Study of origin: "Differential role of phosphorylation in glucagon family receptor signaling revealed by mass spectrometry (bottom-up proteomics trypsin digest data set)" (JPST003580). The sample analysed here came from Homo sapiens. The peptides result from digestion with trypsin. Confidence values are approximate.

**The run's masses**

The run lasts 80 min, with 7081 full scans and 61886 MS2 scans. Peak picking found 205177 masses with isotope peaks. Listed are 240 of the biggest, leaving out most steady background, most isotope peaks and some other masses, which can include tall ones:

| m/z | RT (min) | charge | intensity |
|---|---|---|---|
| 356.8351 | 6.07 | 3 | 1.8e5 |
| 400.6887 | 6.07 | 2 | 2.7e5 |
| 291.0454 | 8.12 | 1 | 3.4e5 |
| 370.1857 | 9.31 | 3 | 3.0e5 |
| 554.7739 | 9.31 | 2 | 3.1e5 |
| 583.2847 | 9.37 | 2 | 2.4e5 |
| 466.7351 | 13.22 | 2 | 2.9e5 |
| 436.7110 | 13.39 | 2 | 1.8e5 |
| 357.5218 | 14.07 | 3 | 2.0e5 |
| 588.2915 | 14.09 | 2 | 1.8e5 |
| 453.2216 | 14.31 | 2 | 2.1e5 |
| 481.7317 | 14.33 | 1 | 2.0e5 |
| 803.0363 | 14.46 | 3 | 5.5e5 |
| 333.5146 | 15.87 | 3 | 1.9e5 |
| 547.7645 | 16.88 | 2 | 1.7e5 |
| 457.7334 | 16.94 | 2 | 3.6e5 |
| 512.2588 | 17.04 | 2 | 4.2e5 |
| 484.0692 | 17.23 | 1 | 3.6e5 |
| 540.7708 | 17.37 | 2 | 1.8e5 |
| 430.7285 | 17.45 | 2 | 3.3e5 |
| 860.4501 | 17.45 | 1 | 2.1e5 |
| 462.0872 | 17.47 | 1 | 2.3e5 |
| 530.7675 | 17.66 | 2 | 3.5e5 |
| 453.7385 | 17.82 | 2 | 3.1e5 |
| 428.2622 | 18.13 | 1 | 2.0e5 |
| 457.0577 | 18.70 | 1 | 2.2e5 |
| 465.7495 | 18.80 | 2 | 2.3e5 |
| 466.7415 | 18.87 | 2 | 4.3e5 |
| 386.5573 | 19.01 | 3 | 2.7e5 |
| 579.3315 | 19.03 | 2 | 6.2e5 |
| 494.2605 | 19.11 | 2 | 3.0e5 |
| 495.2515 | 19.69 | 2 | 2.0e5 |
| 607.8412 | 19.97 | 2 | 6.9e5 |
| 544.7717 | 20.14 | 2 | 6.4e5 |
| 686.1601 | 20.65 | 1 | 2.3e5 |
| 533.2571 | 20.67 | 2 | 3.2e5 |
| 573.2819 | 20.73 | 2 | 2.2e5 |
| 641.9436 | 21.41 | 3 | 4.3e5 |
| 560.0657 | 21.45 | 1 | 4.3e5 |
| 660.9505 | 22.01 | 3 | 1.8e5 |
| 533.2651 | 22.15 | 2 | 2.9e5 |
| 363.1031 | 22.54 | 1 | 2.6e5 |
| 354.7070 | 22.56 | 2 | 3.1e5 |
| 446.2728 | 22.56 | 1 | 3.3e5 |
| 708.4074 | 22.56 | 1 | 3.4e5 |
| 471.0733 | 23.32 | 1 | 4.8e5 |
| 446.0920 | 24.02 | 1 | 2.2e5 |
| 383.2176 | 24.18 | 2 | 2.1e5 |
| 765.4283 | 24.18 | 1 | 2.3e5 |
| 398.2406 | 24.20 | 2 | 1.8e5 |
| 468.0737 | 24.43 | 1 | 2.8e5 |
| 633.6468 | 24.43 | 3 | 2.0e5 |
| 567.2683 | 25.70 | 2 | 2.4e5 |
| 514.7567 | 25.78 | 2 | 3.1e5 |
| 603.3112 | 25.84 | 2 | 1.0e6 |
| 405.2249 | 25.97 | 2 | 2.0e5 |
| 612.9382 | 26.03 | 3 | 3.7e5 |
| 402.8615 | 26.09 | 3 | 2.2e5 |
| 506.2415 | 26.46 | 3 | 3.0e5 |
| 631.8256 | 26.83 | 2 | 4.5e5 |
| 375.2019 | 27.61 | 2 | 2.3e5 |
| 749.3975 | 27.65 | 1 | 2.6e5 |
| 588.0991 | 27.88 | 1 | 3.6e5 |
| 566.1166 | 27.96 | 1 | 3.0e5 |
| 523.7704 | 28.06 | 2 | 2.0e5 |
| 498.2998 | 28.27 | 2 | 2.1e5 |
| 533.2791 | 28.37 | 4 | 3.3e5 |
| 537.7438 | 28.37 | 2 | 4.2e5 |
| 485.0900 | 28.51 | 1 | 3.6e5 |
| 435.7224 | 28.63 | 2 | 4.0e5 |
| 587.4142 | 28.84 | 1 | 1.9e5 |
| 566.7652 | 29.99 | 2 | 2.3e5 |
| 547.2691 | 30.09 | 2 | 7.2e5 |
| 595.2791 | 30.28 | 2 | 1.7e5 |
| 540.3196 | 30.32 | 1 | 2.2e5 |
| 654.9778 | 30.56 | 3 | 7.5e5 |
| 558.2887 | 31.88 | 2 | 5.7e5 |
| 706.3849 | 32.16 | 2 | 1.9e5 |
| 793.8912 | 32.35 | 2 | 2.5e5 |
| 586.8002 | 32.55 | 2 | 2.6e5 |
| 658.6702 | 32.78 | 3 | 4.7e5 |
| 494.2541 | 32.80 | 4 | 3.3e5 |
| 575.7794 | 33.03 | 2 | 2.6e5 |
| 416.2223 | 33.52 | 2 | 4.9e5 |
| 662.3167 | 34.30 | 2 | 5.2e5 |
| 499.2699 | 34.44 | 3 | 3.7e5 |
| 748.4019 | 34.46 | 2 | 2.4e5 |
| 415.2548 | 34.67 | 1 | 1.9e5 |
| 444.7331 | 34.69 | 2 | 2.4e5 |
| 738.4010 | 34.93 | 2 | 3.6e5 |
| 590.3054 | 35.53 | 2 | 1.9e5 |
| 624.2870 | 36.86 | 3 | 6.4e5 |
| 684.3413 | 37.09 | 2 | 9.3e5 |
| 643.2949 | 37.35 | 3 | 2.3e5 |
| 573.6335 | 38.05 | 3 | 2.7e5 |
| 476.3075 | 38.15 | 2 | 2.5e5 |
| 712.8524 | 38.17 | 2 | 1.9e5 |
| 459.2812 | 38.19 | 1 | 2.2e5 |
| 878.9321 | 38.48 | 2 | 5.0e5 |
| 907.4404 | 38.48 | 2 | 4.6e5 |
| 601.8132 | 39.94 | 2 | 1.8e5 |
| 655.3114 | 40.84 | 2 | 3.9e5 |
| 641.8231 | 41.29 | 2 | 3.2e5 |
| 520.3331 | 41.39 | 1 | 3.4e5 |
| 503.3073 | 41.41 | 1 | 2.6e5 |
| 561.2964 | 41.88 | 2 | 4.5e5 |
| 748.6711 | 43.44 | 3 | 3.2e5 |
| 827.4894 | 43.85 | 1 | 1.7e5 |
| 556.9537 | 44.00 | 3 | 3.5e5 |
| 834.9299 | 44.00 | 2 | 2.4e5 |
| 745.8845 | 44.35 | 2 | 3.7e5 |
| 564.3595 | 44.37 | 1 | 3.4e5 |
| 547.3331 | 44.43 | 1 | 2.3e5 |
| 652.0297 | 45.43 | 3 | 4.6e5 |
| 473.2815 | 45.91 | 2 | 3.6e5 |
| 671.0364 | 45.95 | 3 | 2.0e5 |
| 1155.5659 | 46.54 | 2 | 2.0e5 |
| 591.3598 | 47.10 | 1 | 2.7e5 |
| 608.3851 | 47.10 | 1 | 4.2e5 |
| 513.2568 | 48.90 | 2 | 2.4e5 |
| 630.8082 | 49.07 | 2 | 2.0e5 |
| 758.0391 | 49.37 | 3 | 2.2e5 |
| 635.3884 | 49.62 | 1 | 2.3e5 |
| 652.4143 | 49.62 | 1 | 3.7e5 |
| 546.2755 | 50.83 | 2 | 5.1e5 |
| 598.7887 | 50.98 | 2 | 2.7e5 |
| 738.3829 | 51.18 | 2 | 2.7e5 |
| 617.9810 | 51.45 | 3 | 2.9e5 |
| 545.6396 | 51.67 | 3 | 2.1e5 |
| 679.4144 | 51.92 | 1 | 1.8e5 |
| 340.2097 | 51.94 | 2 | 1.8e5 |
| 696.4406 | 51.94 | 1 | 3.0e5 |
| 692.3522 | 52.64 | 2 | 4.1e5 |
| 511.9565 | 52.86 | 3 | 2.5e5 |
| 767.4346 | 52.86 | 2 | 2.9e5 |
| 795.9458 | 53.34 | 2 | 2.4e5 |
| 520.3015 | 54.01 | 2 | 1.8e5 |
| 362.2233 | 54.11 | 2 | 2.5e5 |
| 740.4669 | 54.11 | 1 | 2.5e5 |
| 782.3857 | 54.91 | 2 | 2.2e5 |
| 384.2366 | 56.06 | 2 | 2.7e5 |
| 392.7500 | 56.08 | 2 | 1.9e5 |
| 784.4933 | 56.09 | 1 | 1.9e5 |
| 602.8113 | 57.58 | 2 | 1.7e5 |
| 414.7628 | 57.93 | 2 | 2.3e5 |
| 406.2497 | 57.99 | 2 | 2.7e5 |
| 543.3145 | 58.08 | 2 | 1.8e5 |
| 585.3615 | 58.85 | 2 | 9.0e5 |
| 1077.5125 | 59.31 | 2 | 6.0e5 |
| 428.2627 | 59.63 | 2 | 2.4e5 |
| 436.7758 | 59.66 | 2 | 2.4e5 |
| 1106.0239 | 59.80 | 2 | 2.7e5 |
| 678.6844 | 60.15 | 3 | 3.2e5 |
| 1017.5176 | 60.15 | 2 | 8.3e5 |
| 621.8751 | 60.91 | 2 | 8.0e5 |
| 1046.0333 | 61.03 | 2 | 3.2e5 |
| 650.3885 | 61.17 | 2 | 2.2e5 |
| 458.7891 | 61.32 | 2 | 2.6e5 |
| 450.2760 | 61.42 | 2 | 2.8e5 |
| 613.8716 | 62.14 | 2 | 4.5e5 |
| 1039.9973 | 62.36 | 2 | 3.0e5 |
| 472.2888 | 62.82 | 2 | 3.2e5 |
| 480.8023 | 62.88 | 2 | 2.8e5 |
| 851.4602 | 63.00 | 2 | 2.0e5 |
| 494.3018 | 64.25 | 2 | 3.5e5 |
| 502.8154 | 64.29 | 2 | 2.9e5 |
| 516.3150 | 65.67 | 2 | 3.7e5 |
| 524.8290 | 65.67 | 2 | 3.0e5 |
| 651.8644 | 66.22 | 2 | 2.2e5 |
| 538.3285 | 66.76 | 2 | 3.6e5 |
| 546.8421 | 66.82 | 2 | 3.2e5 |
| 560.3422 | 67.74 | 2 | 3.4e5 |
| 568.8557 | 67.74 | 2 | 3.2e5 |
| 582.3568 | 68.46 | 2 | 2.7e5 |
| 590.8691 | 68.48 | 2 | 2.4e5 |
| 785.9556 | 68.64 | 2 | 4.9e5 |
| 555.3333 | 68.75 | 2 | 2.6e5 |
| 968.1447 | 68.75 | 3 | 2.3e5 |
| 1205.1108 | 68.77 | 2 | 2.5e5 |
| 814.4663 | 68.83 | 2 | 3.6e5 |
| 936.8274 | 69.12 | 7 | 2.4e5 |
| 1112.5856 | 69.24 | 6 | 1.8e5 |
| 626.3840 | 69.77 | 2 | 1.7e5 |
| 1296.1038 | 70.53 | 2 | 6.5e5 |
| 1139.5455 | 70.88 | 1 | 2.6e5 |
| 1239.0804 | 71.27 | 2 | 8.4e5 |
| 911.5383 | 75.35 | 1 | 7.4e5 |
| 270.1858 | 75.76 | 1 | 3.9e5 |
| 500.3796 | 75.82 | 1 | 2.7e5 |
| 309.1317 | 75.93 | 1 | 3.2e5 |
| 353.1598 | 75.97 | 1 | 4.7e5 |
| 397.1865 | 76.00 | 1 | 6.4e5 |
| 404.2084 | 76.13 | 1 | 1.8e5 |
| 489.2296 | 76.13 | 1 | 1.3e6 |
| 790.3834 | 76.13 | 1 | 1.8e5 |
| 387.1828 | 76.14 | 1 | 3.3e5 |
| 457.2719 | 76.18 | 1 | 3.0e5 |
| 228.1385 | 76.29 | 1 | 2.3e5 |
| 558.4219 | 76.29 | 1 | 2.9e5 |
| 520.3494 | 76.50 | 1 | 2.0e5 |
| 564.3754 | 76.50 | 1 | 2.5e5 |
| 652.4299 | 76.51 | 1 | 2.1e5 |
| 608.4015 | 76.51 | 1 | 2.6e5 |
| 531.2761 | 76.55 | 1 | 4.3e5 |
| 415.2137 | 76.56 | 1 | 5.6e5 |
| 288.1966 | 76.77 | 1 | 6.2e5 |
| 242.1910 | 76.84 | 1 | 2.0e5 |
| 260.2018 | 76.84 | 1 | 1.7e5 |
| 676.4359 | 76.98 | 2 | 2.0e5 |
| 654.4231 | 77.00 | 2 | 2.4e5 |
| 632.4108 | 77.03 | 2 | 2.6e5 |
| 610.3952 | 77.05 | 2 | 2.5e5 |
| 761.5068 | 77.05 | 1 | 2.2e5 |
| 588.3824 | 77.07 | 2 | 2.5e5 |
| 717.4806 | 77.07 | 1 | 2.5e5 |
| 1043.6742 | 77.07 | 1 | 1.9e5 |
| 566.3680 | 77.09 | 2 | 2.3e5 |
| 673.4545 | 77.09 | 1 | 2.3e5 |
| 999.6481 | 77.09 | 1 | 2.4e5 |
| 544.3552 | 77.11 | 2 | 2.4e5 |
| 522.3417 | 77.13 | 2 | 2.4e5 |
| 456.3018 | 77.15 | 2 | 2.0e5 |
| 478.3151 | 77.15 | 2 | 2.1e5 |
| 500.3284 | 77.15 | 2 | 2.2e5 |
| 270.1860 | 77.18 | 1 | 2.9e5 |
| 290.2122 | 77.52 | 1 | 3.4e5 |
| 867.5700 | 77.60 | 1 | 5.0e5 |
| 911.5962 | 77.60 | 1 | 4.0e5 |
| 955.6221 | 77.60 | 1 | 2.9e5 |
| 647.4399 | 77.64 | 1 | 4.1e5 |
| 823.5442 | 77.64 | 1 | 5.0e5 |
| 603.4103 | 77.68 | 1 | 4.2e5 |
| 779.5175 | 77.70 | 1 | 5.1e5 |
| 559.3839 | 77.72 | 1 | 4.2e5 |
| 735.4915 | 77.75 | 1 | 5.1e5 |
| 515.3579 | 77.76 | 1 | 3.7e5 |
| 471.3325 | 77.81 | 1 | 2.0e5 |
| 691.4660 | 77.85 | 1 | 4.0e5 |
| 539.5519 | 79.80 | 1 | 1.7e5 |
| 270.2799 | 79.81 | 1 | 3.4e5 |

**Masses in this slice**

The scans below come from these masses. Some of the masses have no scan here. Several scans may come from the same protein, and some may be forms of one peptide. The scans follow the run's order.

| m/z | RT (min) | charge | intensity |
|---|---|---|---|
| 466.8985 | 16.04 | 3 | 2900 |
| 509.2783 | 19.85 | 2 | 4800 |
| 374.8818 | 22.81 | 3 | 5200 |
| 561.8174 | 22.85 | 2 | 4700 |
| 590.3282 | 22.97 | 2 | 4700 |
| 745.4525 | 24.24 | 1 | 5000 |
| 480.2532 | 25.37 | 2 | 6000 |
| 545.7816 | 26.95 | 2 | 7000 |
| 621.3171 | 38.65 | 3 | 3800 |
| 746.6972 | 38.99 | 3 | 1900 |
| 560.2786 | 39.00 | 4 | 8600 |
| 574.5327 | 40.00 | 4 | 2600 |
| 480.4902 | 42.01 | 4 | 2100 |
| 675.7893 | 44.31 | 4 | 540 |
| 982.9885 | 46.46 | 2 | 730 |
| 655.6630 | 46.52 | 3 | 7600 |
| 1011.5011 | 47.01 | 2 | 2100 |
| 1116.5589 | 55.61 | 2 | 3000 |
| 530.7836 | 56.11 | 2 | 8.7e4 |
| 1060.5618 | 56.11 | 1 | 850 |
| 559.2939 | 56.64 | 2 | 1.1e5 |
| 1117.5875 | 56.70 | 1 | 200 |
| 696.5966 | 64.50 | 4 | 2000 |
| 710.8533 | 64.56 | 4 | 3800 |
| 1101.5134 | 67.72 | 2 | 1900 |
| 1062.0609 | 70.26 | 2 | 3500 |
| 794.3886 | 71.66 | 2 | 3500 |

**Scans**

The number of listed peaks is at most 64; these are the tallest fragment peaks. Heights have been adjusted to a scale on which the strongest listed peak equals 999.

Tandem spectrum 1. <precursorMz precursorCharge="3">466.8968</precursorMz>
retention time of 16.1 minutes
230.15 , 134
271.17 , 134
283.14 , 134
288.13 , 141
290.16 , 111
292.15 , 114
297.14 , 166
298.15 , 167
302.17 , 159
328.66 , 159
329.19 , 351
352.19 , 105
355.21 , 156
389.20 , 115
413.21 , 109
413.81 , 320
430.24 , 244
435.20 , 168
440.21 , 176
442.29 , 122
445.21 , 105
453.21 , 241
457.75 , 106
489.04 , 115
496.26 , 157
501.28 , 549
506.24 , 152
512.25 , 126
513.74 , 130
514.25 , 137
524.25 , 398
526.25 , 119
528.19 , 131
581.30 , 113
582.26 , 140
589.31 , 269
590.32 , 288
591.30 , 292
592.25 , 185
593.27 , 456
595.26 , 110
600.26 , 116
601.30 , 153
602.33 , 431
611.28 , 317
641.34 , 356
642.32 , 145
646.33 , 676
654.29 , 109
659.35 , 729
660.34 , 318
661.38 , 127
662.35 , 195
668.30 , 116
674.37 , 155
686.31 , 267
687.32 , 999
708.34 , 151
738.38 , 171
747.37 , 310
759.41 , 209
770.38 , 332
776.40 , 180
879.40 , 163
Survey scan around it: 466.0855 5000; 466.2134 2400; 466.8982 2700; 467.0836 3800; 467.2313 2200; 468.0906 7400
Best candidate: HSLDASQGTATGPR at M+1
Posterior probability: 90%
Next best: none close
Interpreted peaks: y7 = 659.35, y5 = 501.28, b6-H2O = 593.27, y6 = 602.33, b5 = 524.25, y7-H2O = 641.34, y3 = 329.19, y8-NH3 = 770.38, b6 = 611.28, y4 = 430.24, b4 = 453.21, b4-H2O = 435.20, b6-H2O^2 = 297.14, b9-H2O = 879.40, a5 = 496.26, b5-H2O = 506.24, y7-NH3 = 642.32, y4-NH3 = 413.21

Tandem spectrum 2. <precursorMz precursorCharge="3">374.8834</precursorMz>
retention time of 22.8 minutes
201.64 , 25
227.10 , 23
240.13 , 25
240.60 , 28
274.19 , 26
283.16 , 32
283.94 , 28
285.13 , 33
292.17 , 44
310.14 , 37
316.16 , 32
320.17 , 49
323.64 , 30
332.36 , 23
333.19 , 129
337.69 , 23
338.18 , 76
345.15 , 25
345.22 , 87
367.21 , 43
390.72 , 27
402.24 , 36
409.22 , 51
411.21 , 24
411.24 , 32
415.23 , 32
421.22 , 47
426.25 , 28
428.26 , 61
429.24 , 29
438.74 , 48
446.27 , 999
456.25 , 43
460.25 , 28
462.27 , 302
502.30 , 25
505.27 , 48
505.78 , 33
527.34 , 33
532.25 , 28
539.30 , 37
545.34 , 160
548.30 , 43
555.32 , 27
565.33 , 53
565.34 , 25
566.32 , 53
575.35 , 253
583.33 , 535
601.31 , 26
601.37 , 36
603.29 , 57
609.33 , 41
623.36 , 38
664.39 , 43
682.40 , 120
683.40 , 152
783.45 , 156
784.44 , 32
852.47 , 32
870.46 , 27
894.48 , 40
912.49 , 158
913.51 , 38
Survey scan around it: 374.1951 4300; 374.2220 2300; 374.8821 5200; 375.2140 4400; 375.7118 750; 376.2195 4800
Best candidate: LPETVHTAVR
Posterior probability: 99%
Next best: none close
Interpreted peaks: y4 = 446.27, y5 = 583.33, y8 = 912.49, y7 = 783.45, y6-NH3^2 = 333.19, y6 = 682.40, y3 = 345.22, internal TVH = 338.18, y4-H2O = 428.26, y5-H2O = 565.33, internal VHTA = 409.22, internal TVH-H2O = 320.17, y9^2 = 505.27, y5^2 = 292.17, y6-H2O = 664.39, y8-H2O = 894.48, y5-H2O^2 = 283.16, y4-NH3 = 429.24, y2 = 274.19

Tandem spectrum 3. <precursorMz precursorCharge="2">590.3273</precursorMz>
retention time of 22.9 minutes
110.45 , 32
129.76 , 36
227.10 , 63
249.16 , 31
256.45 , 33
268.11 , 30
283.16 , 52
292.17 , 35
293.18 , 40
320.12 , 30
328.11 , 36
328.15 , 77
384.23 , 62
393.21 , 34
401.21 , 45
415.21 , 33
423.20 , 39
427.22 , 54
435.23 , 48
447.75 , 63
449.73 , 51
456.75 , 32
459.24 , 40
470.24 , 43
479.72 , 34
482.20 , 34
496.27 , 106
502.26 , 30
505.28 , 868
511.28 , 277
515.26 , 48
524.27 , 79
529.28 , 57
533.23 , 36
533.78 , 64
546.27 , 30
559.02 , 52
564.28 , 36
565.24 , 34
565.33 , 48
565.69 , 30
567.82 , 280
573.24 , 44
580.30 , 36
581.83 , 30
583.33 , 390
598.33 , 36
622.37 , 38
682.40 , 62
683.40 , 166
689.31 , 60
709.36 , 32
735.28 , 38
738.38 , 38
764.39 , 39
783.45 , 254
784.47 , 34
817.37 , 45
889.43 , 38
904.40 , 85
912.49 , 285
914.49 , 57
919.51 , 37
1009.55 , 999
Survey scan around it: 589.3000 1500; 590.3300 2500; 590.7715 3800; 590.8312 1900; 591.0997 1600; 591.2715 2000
Best candidate: no peptide assigned

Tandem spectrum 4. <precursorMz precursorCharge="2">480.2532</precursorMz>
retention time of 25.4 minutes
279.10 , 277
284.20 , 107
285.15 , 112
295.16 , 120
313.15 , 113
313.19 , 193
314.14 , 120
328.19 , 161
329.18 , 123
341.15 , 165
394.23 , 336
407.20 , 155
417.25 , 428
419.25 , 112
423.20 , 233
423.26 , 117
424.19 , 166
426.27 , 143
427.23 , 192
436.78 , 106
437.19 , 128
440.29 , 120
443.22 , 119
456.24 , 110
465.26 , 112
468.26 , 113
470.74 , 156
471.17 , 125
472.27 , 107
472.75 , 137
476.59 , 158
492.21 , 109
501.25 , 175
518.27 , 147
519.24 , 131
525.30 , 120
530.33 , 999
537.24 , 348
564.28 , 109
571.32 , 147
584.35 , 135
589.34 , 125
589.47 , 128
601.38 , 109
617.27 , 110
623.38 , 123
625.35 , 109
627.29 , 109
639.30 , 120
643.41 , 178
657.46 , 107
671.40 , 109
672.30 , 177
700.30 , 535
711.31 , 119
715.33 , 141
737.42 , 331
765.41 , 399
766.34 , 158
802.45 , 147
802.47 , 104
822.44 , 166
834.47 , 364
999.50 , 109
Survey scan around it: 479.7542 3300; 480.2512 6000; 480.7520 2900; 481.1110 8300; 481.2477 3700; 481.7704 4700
Best candidate: (+57.02)-HVENYLK
Posterior probability: 40%
Next best: H(+57.02)VENYLK (10%)
Localization is not certain.
Interpreted peaks for the first candidate: b5 = 700.30, y6 = 765.41, b4 = 537.24, b3 = 423.20, b6^2 = 407.20, b4-H2O = 519.24, y3 = 423.26

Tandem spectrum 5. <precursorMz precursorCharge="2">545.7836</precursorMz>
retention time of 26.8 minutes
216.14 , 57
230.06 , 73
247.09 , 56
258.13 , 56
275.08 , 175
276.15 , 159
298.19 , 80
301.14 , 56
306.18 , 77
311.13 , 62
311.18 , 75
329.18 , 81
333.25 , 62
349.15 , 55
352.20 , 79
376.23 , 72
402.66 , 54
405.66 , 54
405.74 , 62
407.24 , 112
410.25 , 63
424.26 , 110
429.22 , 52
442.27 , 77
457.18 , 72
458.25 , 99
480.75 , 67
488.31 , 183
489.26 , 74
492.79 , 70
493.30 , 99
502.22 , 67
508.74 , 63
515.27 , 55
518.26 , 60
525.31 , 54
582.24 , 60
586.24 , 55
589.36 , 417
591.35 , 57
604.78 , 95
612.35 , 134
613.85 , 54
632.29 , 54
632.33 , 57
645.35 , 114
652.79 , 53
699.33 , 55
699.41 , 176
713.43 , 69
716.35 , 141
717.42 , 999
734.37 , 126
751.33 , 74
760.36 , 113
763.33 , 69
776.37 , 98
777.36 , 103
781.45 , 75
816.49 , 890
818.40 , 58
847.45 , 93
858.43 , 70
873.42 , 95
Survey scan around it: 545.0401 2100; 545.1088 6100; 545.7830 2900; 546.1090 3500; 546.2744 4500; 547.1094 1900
Best candidate: (+57.02)-GC(+57.02)VQTLVEK
Posterior probability: 85%
Next best: none close
Interpreted peaks: y6 = 717.42, y7 = 816.49, y5 = 589.36, y4 = 488.31, y6-H2O = 699.41, b2 = 275.08, y2 = 276.15, b6 = 716.35, internal VQT = 329.18, internal VQTL = 442.27, a2 = 247.09, b5-NH3 = 586.24

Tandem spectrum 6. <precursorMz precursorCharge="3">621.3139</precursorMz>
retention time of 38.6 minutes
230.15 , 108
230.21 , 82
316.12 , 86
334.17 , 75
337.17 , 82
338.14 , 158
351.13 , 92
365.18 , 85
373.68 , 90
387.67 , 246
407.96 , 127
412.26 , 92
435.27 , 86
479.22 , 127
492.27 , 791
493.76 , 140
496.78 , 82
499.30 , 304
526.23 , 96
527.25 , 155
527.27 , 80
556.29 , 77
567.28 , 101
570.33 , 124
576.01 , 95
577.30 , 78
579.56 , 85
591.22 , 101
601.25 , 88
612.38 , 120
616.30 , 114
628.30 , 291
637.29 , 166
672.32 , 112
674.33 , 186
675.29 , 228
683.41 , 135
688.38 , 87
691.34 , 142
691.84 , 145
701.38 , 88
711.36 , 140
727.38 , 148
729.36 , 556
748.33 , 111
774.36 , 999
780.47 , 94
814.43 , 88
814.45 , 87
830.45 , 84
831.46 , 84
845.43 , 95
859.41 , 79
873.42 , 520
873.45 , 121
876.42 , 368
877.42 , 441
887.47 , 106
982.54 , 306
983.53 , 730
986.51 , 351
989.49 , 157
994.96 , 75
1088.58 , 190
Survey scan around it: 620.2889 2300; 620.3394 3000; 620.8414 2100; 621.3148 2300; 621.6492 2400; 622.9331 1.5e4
Best candidate: HHLGDDVVLFTTDGAHK
Posterior probability: 90%
Next best: none close
Interpreted peaks: b7 = 774.36, y7 = 729.36, b8 = 873.42, y8 = 876.42, b9 = 986.51, y6 = 628.30, b7^2 = 387.67, b6 = 675.29, y10 = 1088.58, b6^2 = 338.14, y9 = 989.49, y5 = 527.25, b9^2 = 493.76, b10^2 = 567.28, a8 = 845.43, y7^2 = 365.18

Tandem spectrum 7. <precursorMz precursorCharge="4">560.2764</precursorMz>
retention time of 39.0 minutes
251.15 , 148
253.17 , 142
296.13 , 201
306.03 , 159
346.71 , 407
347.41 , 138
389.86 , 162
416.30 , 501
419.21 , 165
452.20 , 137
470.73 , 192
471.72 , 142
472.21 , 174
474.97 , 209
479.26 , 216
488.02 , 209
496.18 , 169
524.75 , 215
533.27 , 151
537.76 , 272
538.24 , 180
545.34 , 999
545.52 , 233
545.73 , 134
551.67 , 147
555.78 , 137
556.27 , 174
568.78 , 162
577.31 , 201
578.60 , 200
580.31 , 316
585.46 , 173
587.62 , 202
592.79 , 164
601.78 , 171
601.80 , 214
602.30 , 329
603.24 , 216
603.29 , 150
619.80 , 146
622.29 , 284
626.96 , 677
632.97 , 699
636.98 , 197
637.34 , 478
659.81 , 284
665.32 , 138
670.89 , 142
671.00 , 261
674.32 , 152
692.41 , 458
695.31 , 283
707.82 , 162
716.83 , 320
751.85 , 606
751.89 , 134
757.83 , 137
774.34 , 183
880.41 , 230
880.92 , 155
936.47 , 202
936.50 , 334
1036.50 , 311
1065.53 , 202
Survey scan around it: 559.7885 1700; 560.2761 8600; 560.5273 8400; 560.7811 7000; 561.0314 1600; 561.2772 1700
Best candidate: DLIHTGVANDHEEDFELRK
Posterior probability: 99%
Next best: none close
Interpreted peaks: y4 = 545.34, y16^3 = 632.97, y12^2 = 751.85, y3 = 416.30, b6 = 637.34, y5 = 692.41, y5^2 = 346.71, b5 = 580.31, b10 = 1036.50, y15^2 = 880.41, b4 = 479.26, y8-NH3^2 = 524.75, y9^2 = 601.80, y7 = 936.47, y8 = 1065.53, internal HTG = 296.13, internal NDHE = 496.18, y9-H2O^2 = 592.79, b13-NH3^2 = 707.82, y8^2 = 533.27, internal IH = 251.15, parent-H2O^4 = 555.78

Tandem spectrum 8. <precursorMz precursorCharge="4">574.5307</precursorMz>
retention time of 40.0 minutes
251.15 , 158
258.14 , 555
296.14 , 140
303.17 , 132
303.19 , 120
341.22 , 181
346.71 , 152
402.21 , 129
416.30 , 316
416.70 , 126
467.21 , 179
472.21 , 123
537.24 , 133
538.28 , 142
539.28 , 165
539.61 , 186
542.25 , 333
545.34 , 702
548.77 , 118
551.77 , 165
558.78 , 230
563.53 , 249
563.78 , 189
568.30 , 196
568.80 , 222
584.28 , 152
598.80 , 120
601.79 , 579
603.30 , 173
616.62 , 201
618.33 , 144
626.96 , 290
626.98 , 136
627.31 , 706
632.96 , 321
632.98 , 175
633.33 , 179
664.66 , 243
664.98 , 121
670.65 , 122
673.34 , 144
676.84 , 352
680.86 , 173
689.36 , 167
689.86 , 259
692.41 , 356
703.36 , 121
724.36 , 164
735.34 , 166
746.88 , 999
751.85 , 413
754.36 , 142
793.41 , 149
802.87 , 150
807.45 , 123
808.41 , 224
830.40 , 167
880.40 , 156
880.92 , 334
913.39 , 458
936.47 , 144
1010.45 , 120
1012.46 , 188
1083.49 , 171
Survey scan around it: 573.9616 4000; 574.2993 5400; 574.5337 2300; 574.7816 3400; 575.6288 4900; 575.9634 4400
Best candidate: (+57.02)-DLIHTGVANDHEEDFELRK
Posterior probability: 40%
Next best: DLIH(+57.02)TGVANDHEEDFELRK (20%)
Localization is not certain.
Interpreted peaks for the first candidate: y4 = 545.34, y9^2 = 601.79, a2 = 258.14, y12^2 = 751.85, y5 = 692.41, y16^3 = 632.96, y3 = 416.30, y15^2 = 880.40, y5^2 = 346.71, b7 = 793.41, y7 = 936.47, y6 = 807.45, y17^3 = 670.65, b17^3 = 664.98

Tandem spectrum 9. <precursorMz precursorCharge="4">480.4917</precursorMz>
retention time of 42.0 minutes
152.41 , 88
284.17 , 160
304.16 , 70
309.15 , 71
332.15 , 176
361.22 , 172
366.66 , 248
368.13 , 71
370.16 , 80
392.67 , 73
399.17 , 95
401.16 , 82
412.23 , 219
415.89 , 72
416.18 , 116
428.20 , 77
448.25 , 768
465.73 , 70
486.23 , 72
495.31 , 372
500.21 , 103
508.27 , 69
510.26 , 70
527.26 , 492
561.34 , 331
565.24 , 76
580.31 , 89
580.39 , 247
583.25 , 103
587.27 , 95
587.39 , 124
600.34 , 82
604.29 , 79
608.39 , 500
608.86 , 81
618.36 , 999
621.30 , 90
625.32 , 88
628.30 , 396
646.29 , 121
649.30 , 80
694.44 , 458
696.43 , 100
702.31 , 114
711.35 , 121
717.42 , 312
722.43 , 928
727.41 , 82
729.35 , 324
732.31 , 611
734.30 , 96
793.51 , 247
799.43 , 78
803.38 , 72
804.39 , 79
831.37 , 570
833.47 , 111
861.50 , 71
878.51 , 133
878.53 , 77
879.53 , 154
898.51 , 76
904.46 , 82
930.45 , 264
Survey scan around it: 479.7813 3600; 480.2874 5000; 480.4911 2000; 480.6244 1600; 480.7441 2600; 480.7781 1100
Compared with scan 6, this peptide measures about 57.02 Da heavier. The peaks in common include scan 6's y5, y6 and y7. Shifted by that mass, divided by the ion's charge: scan 6's b6 to 732.31, b6^2 to 366.66, b7 to 831.37, b7^2 to 416.18, b8 to 930.45.
Best candidate: (+57.02)-HHLGDDVVLFTTDGAHK
Posterior probability: 50%
Next best: HH(+57.02)LGDDVVLFTTDGAHK (10%); H(+57.02)HLGDDVVLFTTDGAHK (10%)
Localization is not certain.
Interpreted peaks for the first candidate: b6 = 732.31, b7 = 831.37, y5 = 527.26, y6 = 628.30, y7 = 729.35, b8 = 930.45, b6^2 = 366.66, y4 = 412.23, b2 = 332.15, y2 = 284.17, y7-H2O = 711.35, b7^2 = 416.18, a7 = 803.38, b5^2 = 309.15, a2 = 304.16, b8^2 = 465.73

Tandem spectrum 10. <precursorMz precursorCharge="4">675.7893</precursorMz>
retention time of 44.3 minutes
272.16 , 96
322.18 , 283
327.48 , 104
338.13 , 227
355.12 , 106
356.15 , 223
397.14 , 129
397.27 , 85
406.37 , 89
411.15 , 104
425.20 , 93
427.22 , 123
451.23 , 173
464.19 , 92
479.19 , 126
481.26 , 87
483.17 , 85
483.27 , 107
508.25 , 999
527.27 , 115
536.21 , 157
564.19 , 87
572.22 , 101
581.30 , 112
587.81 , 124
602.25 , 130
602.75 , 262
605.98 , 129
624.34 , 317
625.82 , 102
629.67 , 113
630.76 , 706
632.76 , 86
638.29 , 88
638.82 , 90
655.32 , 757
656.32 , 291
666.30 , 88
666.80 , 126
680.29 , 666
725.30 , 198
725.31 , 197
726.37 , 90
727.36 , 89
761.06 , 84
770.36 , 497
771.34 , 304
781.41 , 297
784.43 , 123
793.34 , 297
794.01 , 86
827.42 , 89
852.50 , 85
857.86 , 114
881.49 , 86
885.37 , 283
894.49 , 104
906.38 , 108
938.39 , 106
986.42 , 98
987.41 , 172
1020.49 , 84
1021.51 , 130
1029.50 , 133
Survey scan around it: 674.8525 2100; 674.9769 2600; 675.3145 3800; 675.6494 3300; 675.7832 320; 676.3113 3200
Best candidate: (+57.02)-HC(+57.02)QLEPDHEGVPEETDDFGEFR
Posterior probability: 65%
Next best: H(+57.02)C(+57.02)QLEPDHEGVPEETDDFGEFR (25%)
Localization is not certain.
Interpreted peaks for the first candidate: y4 = 508.25, y5 = 655.32, b10^2 = 630.76, b11^2 = 680.29, y6 = 770.36, b13^2 = 793.34, y2 = 322.18, y7 = 885.37, internal PEE = 356.15, b5 = 725.30, y3 = 451.23, internal PDHEG = 536.21, b9^2 = 602.25, internal EPDH = 479.19, b14^2 = 857.86, b2 = 355.12, internal PEETD = 572.22, y8 = 986.42, y5-NH3 = 638.29, b3 = 483.17

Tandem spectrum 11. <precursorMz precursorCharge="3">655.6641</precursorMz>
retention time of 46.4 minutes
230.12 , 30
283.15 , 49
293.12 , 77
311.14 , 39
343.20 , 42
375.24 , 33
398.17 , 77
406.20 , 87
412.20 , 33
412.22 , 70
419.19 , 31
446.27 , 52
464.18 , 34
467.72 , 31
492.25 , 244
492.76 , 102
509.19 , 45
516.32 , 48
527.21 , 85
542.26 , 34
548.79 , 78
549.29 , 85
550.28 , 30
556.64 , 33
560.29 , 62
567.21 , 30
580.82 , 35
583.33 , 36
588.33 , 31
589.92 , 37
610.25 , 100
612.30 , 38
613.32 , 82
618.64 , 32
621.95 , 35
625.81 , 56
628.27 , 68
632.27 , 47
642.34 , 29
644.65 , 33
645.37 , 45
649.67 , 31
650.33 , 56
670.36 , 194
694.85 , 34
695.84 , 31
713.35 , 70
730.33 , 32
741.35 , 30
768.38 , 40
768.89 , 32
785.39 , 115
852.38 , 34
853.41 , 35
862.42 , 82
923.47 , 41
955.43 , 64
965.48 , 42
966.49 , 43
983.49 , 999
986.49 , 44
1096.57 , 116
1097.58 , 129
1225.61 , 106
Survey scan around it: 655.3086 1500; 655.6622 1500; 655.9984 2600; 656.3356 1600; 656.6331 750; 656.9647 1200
Best candidate: IQTSFYELPTDSHASLR
Posterior probability: 99%
Next best: none close
Interpreted peaks: y9 = 983.49, y9^2 = 492.25, y6 = 670.36, y10 13C = 1097.58, y10 = 1096.57, y7 = 785.39, y11 = 1225.61, internal YEL = 406.20, y10^2 13C = 549.29, internal SFYE = 527.21, y15^2 = 862.42, y11^2 = 613.32, y10^2 = 548.79, internal YE = 293.12, b4-H2O = 412.22, y4 = 446.27, internal FY-CO = 283.15, b3 = 343.20, y13^2 = 768.38, internal FY = 311.14, y5 = 583.33, y15-H2O^2 = 853.41, y12^2 = 694.85, b7-NH3 = 852.38, y3 = 375.24, parent-H2O^3 = 649.67, internal QT = 230.12

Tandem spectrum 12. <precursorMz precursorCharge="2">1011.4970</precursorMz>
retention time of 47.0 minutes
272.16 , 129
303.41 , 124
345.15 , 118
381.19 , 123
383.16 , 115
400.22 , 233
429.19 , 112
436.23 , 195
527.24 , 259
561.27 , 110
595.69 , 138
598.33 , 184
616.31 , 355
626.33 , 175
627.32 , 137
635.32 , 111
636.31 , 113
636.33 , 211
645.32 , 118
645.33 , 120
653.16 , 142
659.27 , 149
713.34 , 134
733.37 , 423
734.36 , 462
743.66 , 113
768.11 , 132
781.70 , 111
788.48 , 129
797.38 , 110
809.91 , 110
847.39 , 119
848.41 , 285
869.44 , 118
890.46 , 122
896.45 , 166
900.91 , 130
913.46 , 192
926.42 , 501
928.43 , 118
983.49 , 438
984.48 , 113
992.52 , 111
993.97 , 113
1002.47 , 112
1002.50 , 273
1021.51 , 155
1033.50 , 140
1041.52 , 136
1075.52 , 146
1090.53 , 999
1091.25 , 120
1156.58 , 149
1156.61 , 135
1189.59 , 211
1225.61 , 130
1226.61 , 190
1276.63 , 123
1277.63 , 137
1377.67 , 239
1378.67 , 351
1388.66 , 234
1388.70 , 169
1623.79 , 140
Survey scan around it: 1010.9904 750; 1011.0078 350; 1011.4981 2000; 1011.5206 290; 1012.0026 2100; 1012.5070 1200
Best candidate: (+57.02)-IQTSFYELPTDSHASLR
Posterior probability: 40%
Next best: none close
Interpreted peaks: b7 = 926.42, y9 = 983.49, b5-H2O = 616.31, parent-H2O^2 = 1002.50, y12 = 1388.66, b3 = 400.22, y11 13C = 1226.61, b8-H2O = 1021.51, y11 = 1225.61, internal ASL = 272.16, internal SHAS = 383.16, b6 = 797.38

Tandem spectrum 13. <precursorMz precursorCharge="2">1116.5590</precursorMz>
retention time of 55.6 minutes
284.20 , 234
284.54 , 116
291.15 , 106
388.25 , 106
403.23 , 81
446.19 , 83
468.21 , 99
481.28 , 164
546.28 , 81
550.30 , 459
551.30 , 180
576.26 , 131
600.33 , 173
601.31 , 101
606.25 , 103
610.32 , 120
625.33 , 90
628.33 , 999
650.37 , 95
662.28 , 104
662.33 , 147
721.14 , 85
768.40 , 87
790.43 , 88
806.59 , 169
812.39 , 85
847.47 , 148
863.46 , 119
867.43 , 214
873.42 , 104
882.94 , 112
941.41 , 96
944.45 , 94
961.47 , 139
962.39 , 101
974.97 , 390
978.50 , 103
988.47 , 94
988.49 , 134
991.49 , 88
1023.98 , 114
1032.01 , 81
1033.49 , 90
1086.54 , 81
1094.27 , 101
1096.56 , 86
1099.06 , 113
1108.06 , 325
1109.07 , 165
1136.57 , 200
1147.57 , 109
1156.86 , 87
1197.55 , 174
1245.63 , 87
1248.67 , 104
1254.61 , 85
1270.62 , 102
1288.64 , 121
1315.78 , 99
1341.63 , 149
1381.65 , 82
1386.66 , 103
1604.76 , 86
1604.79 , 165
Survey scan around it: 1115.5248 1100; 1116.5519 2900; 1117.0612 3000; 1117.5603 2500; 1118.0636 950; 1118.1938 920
Best candidate: (+57.02)-LLSQEPSNGISSDPTVFLDR
Posterior probability: 40%
Next best: none close
Interpreted peaks: b5 = 628.33, y4 = 550.30, y18^2 = 974.97, parent-NH3^2 = 1108.06, b2 = 284.20, y16^2 = 867.43, y10 = 1136.57, y15 = 1604.79, b4-H2O = 481.28, y7 = 847.47, y12-H2O = 1288.64, b5-H2O = 610.32, b12 = 1270.62, y11^2 = 625.33, b10 = 1096.56, y3 = 403.23

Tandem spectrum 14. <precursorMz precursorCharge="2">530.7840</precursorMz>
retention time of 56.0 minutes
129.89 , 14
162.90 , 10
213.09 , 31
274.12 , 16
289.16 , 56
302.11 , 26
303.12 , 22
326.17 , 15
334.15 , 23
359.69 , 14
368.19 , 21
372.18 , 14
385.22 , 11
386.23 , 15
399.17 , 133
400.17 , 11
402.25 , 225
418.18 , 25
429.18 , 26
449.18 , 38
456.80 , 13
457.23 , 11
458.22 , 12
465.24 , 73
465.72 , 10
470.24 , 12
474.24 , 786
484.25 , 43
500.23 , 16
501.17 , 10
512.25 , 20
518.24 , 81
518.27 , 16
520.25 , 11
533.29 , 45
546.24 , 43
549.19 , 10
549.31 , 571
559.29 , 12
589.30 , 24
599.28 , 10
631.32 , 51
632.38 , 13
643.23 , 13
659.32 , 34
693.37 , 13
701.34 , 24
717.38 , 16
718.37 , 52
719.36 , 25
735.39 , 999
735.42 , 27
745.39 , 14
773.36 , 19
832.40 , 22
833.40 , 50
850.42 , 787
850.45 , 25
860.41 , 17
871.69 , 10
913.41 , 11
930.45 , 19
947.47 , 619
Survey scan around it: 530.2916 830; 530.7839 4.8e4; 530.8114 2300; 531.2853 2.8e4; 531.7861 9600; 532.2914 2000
Best candidate: IPDWFLNR
Posterior probability: 99%
Next best: none close
Interpreted peaks: y5 = 735.39, y6 = 850.42, y7^2 = 474.24, y7 = 947.47, y4 = 549.31, y3 = 402.25, y7-H2O^2 = 465.24, y2 = 289.16, y5-NH3 = 718.37, a5 = 631.32, a4 = 484.25, internal DWF = 449.18, b5 = 659.32, internal PD = 213.09, internal DW = 302.11, y6-H2O = 832.40, b4 = 512.25, internal PDWFLN = 773.36, y7-NH3 = 930.45, internal DW-CO = 274.12, b3 = 326.17, y5-NH3^2 = 359.69, y3-NH3 = 385.22

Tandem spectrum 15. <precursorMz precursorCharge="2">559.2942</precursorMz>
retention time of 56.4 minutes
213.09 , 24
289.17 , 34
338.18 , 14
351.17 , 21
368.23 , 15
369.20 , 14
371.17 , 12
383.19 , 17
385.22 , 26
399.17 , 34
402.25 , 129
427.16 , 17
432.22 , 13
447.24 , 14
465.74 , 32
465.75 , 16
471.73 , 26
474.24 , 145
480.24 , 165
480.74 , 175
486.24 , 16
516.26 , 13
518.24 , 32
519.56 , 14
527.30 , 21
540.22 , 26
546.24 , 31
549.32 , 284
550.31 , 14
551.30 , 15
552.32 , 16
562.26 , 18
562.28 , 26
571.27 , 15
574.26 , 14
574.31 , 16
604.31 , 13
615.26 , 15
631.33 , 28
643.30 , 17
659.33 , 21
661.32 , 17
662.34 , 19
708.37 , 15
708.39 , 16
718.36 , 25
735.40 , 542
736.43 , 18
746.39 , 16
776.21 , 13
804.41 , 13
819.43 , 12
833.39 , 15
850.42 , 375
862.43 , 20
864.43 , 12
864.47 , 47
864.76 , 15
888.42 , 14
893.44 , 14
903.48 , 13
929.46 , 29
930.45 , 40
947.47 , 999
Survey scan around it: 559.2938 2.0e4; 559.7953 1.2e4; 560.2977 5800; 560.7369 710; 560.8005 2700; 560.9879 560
Compared with scan 14, this peptide measures about 57.02 Da heavier. Shared peaks include scan 14's y2, y3, y4, y5, y6, y7 and y7^2. Shifted by that mass: that scan's b3 to 383.19.
Best candidate: (+57.02)-IPDWFLNR
Posterior probability: 85%
Next best: none close
Interpreted peaks: y7 = 947.47, y5 = 735.40, y6 = 850.42, y4 = 549.32, y7^2 = 474.24, y3 = 402.25, y7-NH3 = 930.45, y2 = 289.17, internal PDW = 399.17, y7-H2O = 929.46, y3-NH3 = 385.22, y5-NH3 = 718.36, internal PDWFL = 659.33, b3 = 383.19, y6-NH3 = 833.39, internal WFL = 447.24

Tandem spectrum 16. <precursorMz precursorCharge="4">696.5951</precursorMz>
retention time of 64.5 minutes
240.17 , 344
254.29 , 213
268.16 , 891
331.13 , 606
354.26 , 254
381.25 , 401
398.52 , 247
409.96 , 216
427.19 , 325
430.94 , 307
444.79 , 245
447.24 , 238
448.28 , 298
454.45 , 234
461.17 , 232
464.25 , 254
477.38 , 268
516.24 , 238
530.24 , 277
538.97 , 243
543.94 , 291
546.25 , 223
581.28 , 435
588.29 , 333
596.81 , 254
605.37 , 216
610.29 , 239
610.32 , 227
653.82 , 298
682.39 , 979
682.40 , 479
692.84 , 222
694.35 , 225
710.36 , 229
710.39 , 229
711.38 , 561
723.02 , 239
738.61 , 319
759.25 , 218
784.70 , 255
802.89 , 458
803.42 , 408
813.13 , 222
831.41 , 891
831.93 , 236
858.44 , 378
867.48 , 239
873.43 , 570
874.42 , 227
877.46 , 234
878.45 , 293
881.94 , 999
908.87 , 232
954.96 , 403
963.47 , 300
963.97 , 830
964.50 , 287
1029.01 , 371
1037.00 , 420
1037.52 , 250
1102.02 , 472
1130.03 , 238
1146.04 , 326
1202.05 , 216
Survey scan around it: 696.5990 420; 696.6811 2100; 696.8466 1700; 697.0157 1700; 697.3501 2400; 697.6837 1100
Best candidate: GPLINSEFYTGWLDHWGQPHSTIK
Posterior probability: 90%
Next best: none close
Interpreted peaks: y15^2 = 881.94, y6 = 682.39, b3 = 268.16, y14^2 = 831.41, internal NSE = 331.13, y15-NH3^2 = 873.43, b7 = 711.38, y13^2 = 802.89, y17^2 = 1037.00, y16-NH3^2 = 954.96, b4 = 381.25, b8 = 858.44, a3 = 240.17, y15^3 = 588.29, y16^2 = 963.47, y4 = 448.28, y8 = 867.48, y20^2 = 1202.05

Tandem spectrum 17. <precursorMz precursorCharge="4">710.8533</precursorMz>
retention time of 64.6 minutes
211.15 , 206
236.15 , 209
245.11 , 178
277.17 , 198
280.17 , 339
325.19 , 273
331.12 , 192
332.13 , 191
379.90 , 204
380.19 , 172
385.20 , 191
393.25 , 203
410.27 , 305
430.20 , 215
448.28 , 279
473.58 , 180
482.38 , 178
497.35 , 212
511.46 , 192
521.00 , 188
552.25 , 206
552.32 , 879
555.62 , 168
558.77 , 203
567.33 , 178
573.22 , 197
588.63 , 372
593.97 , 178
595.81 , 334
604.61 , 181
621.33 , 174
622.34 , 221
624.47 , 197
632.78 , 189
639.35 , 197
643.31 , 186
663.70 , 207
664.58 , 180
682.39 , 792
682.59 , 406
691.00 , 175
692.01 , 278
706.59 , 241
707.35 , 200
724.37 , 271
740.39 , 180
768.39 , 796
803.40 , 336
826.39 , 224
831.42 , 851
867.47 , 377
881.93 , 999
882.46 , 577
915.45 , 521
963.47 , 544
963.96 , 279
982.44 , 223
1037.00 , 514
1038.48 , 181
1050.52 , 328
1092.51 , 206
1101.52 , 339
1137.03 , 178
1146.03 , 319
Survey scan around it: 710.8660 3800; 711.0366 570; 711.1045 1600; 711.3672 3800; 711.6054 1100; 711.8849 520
Compared with scan 16, this peptide measures about 57.03 Da heavier. Shared peaks include scan 16's y4, y6, y8, y14^2, y15^2, y16^2 and y17^2. Moved by the same mass: that scan's b8 to 915.45.
Best candidate: (+57.02)-GPLINSEFYTGWLDHWGQPHSTIK
Posterior probability: 65%
Next best: none close
Interpreted peaks: y15^2 = 881.93, b5 = 552.32, y14^2 = 831.42, b7 = 768.39, y6 = 682.39, y16^2 = 963.47, b8 = 915.45, y17^2 = 1037.00, y8 = 867.47, y18^2 = 1101.52, y10^2 = 595.81, y4 = 448.28, b3 = 325.19, parent-NH3^4 = 706.59, y18-H2O^2 = 1092.51, b6 = 639.35, y12^3 = 473.58, a7 = 740.39, y5-H2O = 567.33, b6-H2O = 621.33

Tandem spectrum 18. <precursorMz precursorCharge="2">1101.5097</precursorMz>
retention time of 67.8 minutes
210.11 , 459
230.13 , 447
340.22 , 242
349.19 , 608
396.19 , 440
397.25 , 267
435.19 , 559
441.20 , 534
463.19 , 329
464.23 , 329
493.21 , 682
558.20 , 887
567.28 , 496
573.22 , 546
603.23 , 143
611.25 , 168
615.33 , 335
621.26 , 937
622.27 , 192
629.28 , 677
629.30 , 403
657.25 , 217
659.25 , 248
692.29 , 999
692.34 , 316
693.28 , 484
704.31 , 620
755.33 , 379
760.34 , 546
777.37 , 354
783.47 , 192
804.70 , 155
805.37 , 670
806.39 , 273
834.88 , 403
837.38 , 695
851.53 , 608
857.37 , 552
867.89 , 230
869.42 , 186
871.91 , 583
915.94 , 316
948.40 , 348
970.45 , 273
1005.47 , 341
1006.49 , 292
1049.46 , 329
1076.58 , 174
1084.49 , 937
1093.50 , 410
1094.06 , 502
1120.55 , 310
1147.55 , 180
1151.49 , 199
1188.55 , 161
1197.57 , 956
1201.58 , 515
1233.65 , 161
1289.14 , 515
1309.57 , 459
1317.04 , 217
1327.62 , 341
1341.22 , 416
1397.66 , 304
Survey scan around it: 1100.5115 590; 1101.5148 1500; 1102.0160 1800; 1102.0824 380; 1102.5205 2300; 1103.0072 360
Best candidate: TAFDE(+57.02)AIAELDTLNEDSYK
Posterior probability: 20%
Next best: (+57.02)-TAFDEAIAELDTLNEDSYK (15%)
Localization is not certain.
Interpreted peaks for the first candidate: b6 = 692.29, y10 = 1197.57, b5 = 621.26, y9 = 1084.49, b7 = 805.37, b4 = 435.19, y11-NH3 = 1309.57, y6 = 755.33, b9 = 1005.47, y12 = 1397.66, y17-H2O^2 = 1006.49, b5-H2O = 603.23

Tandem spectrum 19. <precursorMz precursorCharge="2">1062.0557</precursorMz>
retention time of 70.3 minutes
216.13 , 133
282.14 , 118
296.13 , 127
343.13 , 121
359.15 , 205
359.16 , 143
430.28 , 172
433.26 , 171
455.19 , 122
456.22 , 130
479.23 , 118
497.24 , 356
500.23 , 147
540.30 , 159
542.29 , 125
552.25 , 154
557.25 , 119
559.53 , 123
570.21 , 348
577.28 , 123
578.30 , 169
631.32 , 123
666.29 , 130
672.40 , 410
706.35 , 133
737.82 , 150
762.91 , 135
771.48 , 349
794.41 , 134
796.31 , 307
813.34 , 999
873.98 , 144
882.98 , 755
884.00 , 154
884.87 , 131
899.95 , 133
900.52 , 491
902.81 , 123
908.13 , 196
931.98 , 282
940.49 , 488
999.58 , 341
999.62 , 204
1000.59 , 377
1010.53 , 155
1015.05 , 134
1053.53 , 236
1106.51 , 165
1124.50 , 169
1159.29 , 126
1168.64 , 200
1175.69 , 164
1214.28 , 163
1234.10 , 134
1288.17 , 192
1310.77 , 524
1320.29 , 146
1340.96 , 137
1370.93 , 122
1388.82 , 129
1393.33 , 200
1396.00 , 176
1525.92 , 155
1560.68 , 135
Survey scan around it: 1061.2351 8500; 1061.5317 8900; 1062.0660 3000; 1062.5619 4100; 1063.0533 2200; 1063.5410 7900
Best candidate: (+57.02)-SVDPENNPTLVEVLEGVVR
Posterior probability: 65%
Next best: none close
Interpreted peaks: b7 = 813.34, y16^2 = 882.98, y12 = 1310.77, y8 = 900.52, y17^2 = 940.49, y6 = 672.40, y9 13C = 1000.59, y7 = 771.48, y9 = 999.58, b7-NH3 = 796.31, y17-NH3^2 = 931.98, parent-NH3^2 = 1053.53, y4 = 430.28, b10 = 1124.50, b10-H2O = 1106.51, internal PTLVE = 540.30, y16-H2O^2 = 873.98, b3 = 359.16, a2 = 216.13, b4 = 456.22, y5-NH3 = 542.29, internal PENN = 455.19

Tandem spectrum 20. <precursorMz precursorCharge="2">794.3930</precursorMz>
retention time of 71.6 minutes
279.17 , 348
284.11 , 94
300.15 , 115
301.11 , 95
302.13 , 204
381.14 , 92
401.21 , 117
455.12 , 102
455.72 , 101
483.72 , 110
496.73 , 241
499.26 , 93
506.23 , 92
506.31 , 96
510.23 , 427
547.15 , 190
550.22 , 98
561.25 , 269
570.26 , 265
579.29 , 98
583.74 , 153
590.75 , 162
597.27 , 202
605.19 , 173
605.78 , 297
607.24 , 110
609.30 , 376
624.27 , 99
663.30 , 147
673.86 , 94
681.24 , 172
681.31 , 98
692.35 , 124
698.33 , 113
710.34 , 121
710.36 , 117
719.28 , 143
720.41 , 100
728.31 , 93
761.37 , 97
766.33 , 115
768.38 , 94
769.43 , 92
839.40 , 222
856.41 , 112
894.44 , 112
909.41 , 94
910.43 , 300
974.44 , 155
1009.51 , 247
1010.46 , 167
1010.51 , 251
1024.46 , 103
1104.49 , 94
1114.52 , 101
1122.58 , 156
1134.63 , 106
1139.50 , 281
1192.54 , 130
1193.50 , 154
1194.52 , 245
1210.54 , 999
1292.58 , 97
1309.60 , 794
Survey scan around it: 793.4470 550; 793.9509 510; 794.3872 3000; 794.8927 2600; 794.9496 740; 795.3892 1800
Best candidate: EGNPPWEVTEAVLF
Posterior probability: 99%
Next best: none close
Interpreted peaks: b11 = 1210.54, b12 = 1309.60, internal PPWE = 510.23, internal PPWEV = 609.30, y2 = 279.17, b10 = 1139.50, internal TEA = 302.13, b9 = 1010.46, b11-NH3 = 1193.50, b11-H2O = 1192.54, internal VTEA = 401.21, internal EAV = 300.15, b6 = 681.31, b12-NH3 = 1292.58, b3 = 301.11, b8 = 909.41, b4-NH3 = 381.14

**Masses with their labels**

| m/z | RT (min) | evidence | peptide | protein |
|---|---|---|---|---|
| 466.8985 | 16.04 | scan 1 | HSLDASQGTATGPR at M+1 | PDHX |
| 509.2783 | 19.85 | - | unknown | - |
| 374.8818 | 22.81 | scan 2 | LPETVHTAVR | TNPO3 |
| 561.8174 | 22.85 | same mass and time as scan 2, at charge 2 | LPETVHTAVR | TNPO3 |
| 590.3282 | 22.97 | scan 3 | unknown | - |
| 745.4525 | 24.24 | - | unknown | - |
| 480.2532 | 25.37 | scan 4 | (+57.02)-HVENYLK (only a guess) | DHCR24, if the peptide is right |
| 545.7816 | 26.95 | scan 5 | (+57.02)-GC(+57.02)VQTLVEK | TNPO3 |
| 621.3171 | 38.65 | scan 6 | HHLGDDVVLFTTDGAHK | GLB1 |
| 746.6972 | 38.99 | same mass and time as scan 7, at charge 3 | DLIHTGVANDHEEDFELRK | TNPO3 |
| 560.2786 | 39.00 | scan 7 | DLIHTGVANDHEEDFELRK | TNPO3 |
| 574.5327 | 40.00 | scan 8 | (+57.02)-DLIHTGVANDHEEDFELRK (only a guess) | TNPO3, if the peptide is right |
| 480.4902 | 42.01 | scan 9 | (+57.02)-HHLGDDVVLFTTDGAHK (uncertain) | GLB1, if the peptide is right |
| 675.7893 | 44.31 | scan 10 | (+57.02)-HC(+57.02)QLEPDHEGVPEETDDFGEFR (site uncertain) | TNPO3 |
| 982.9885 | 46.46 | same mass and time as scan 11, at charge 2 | IQTSFYELPTDSHASLR | TNPO3 |
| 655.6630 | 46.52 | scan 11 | IQTSFYELPTDSHASLR | TNPO3 |
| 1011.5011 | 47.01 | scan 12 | (+57.02)-IQTSFYELPTDSHASLR (only a guess) | TNPO3, if the peptide is right |
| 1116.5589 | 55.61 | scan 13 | (+57.02)-LLSQEPSNGISSDPTVFLDR (only a guess) | TNPO3, if the peptide is right |
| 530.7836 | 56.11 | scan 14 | IPDWFLNR | RPS18 |
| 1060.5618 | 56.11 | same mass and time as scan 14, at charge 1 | IPDWFLNR | RPS18 |
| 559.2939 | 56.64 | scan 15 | (+57.02)-IPDWFLNR | RPS18 |
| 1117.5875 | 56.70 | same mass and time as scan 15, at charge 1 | (+57.02)-IPDWFLNR | RPS18 |
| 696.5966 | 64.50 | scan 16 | GPLINSEFYTGWLDHWGQPHSTIK | GLB1 |
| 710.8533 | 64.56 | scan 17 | (+57.02)-GPLINSEFYTGWLDHWGQPHSTIK (uncertain) | GLB1, if the peptide is right |
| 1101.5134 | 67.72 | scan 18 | TAFDE(+57.02)AIAELDTLNEDSYK (only a guess) | YWHAQ, if the peptide is right |
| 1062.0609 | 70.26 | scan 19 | (+57.02)-SVDPENNPTLVEVLEGVVR (uncertain) | TNPO3, if the peptide is right |
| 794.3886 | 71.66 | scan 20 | EGNPPWEVTEAVLF | TNPO3 |

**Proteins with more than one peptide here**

- Scans 2, 5, 7, 10, 11 and 20: 6 peptides of Transportin-3 (TNPO3, Q9Y5L0). These scans cover residues 71-87, 124-132, 379-400, 429-442, 469-478 and 801-819 of its 923 residues. Scans 8, 12, 13 and 19 may belong here too.
- Scans 6 and 16: 2 peptides of Beta-galactosidase (GLB1, P16278). These scans cover residues 209-225 and 262-285 of its 677 residues. Scans 9 and 17 may belong here too.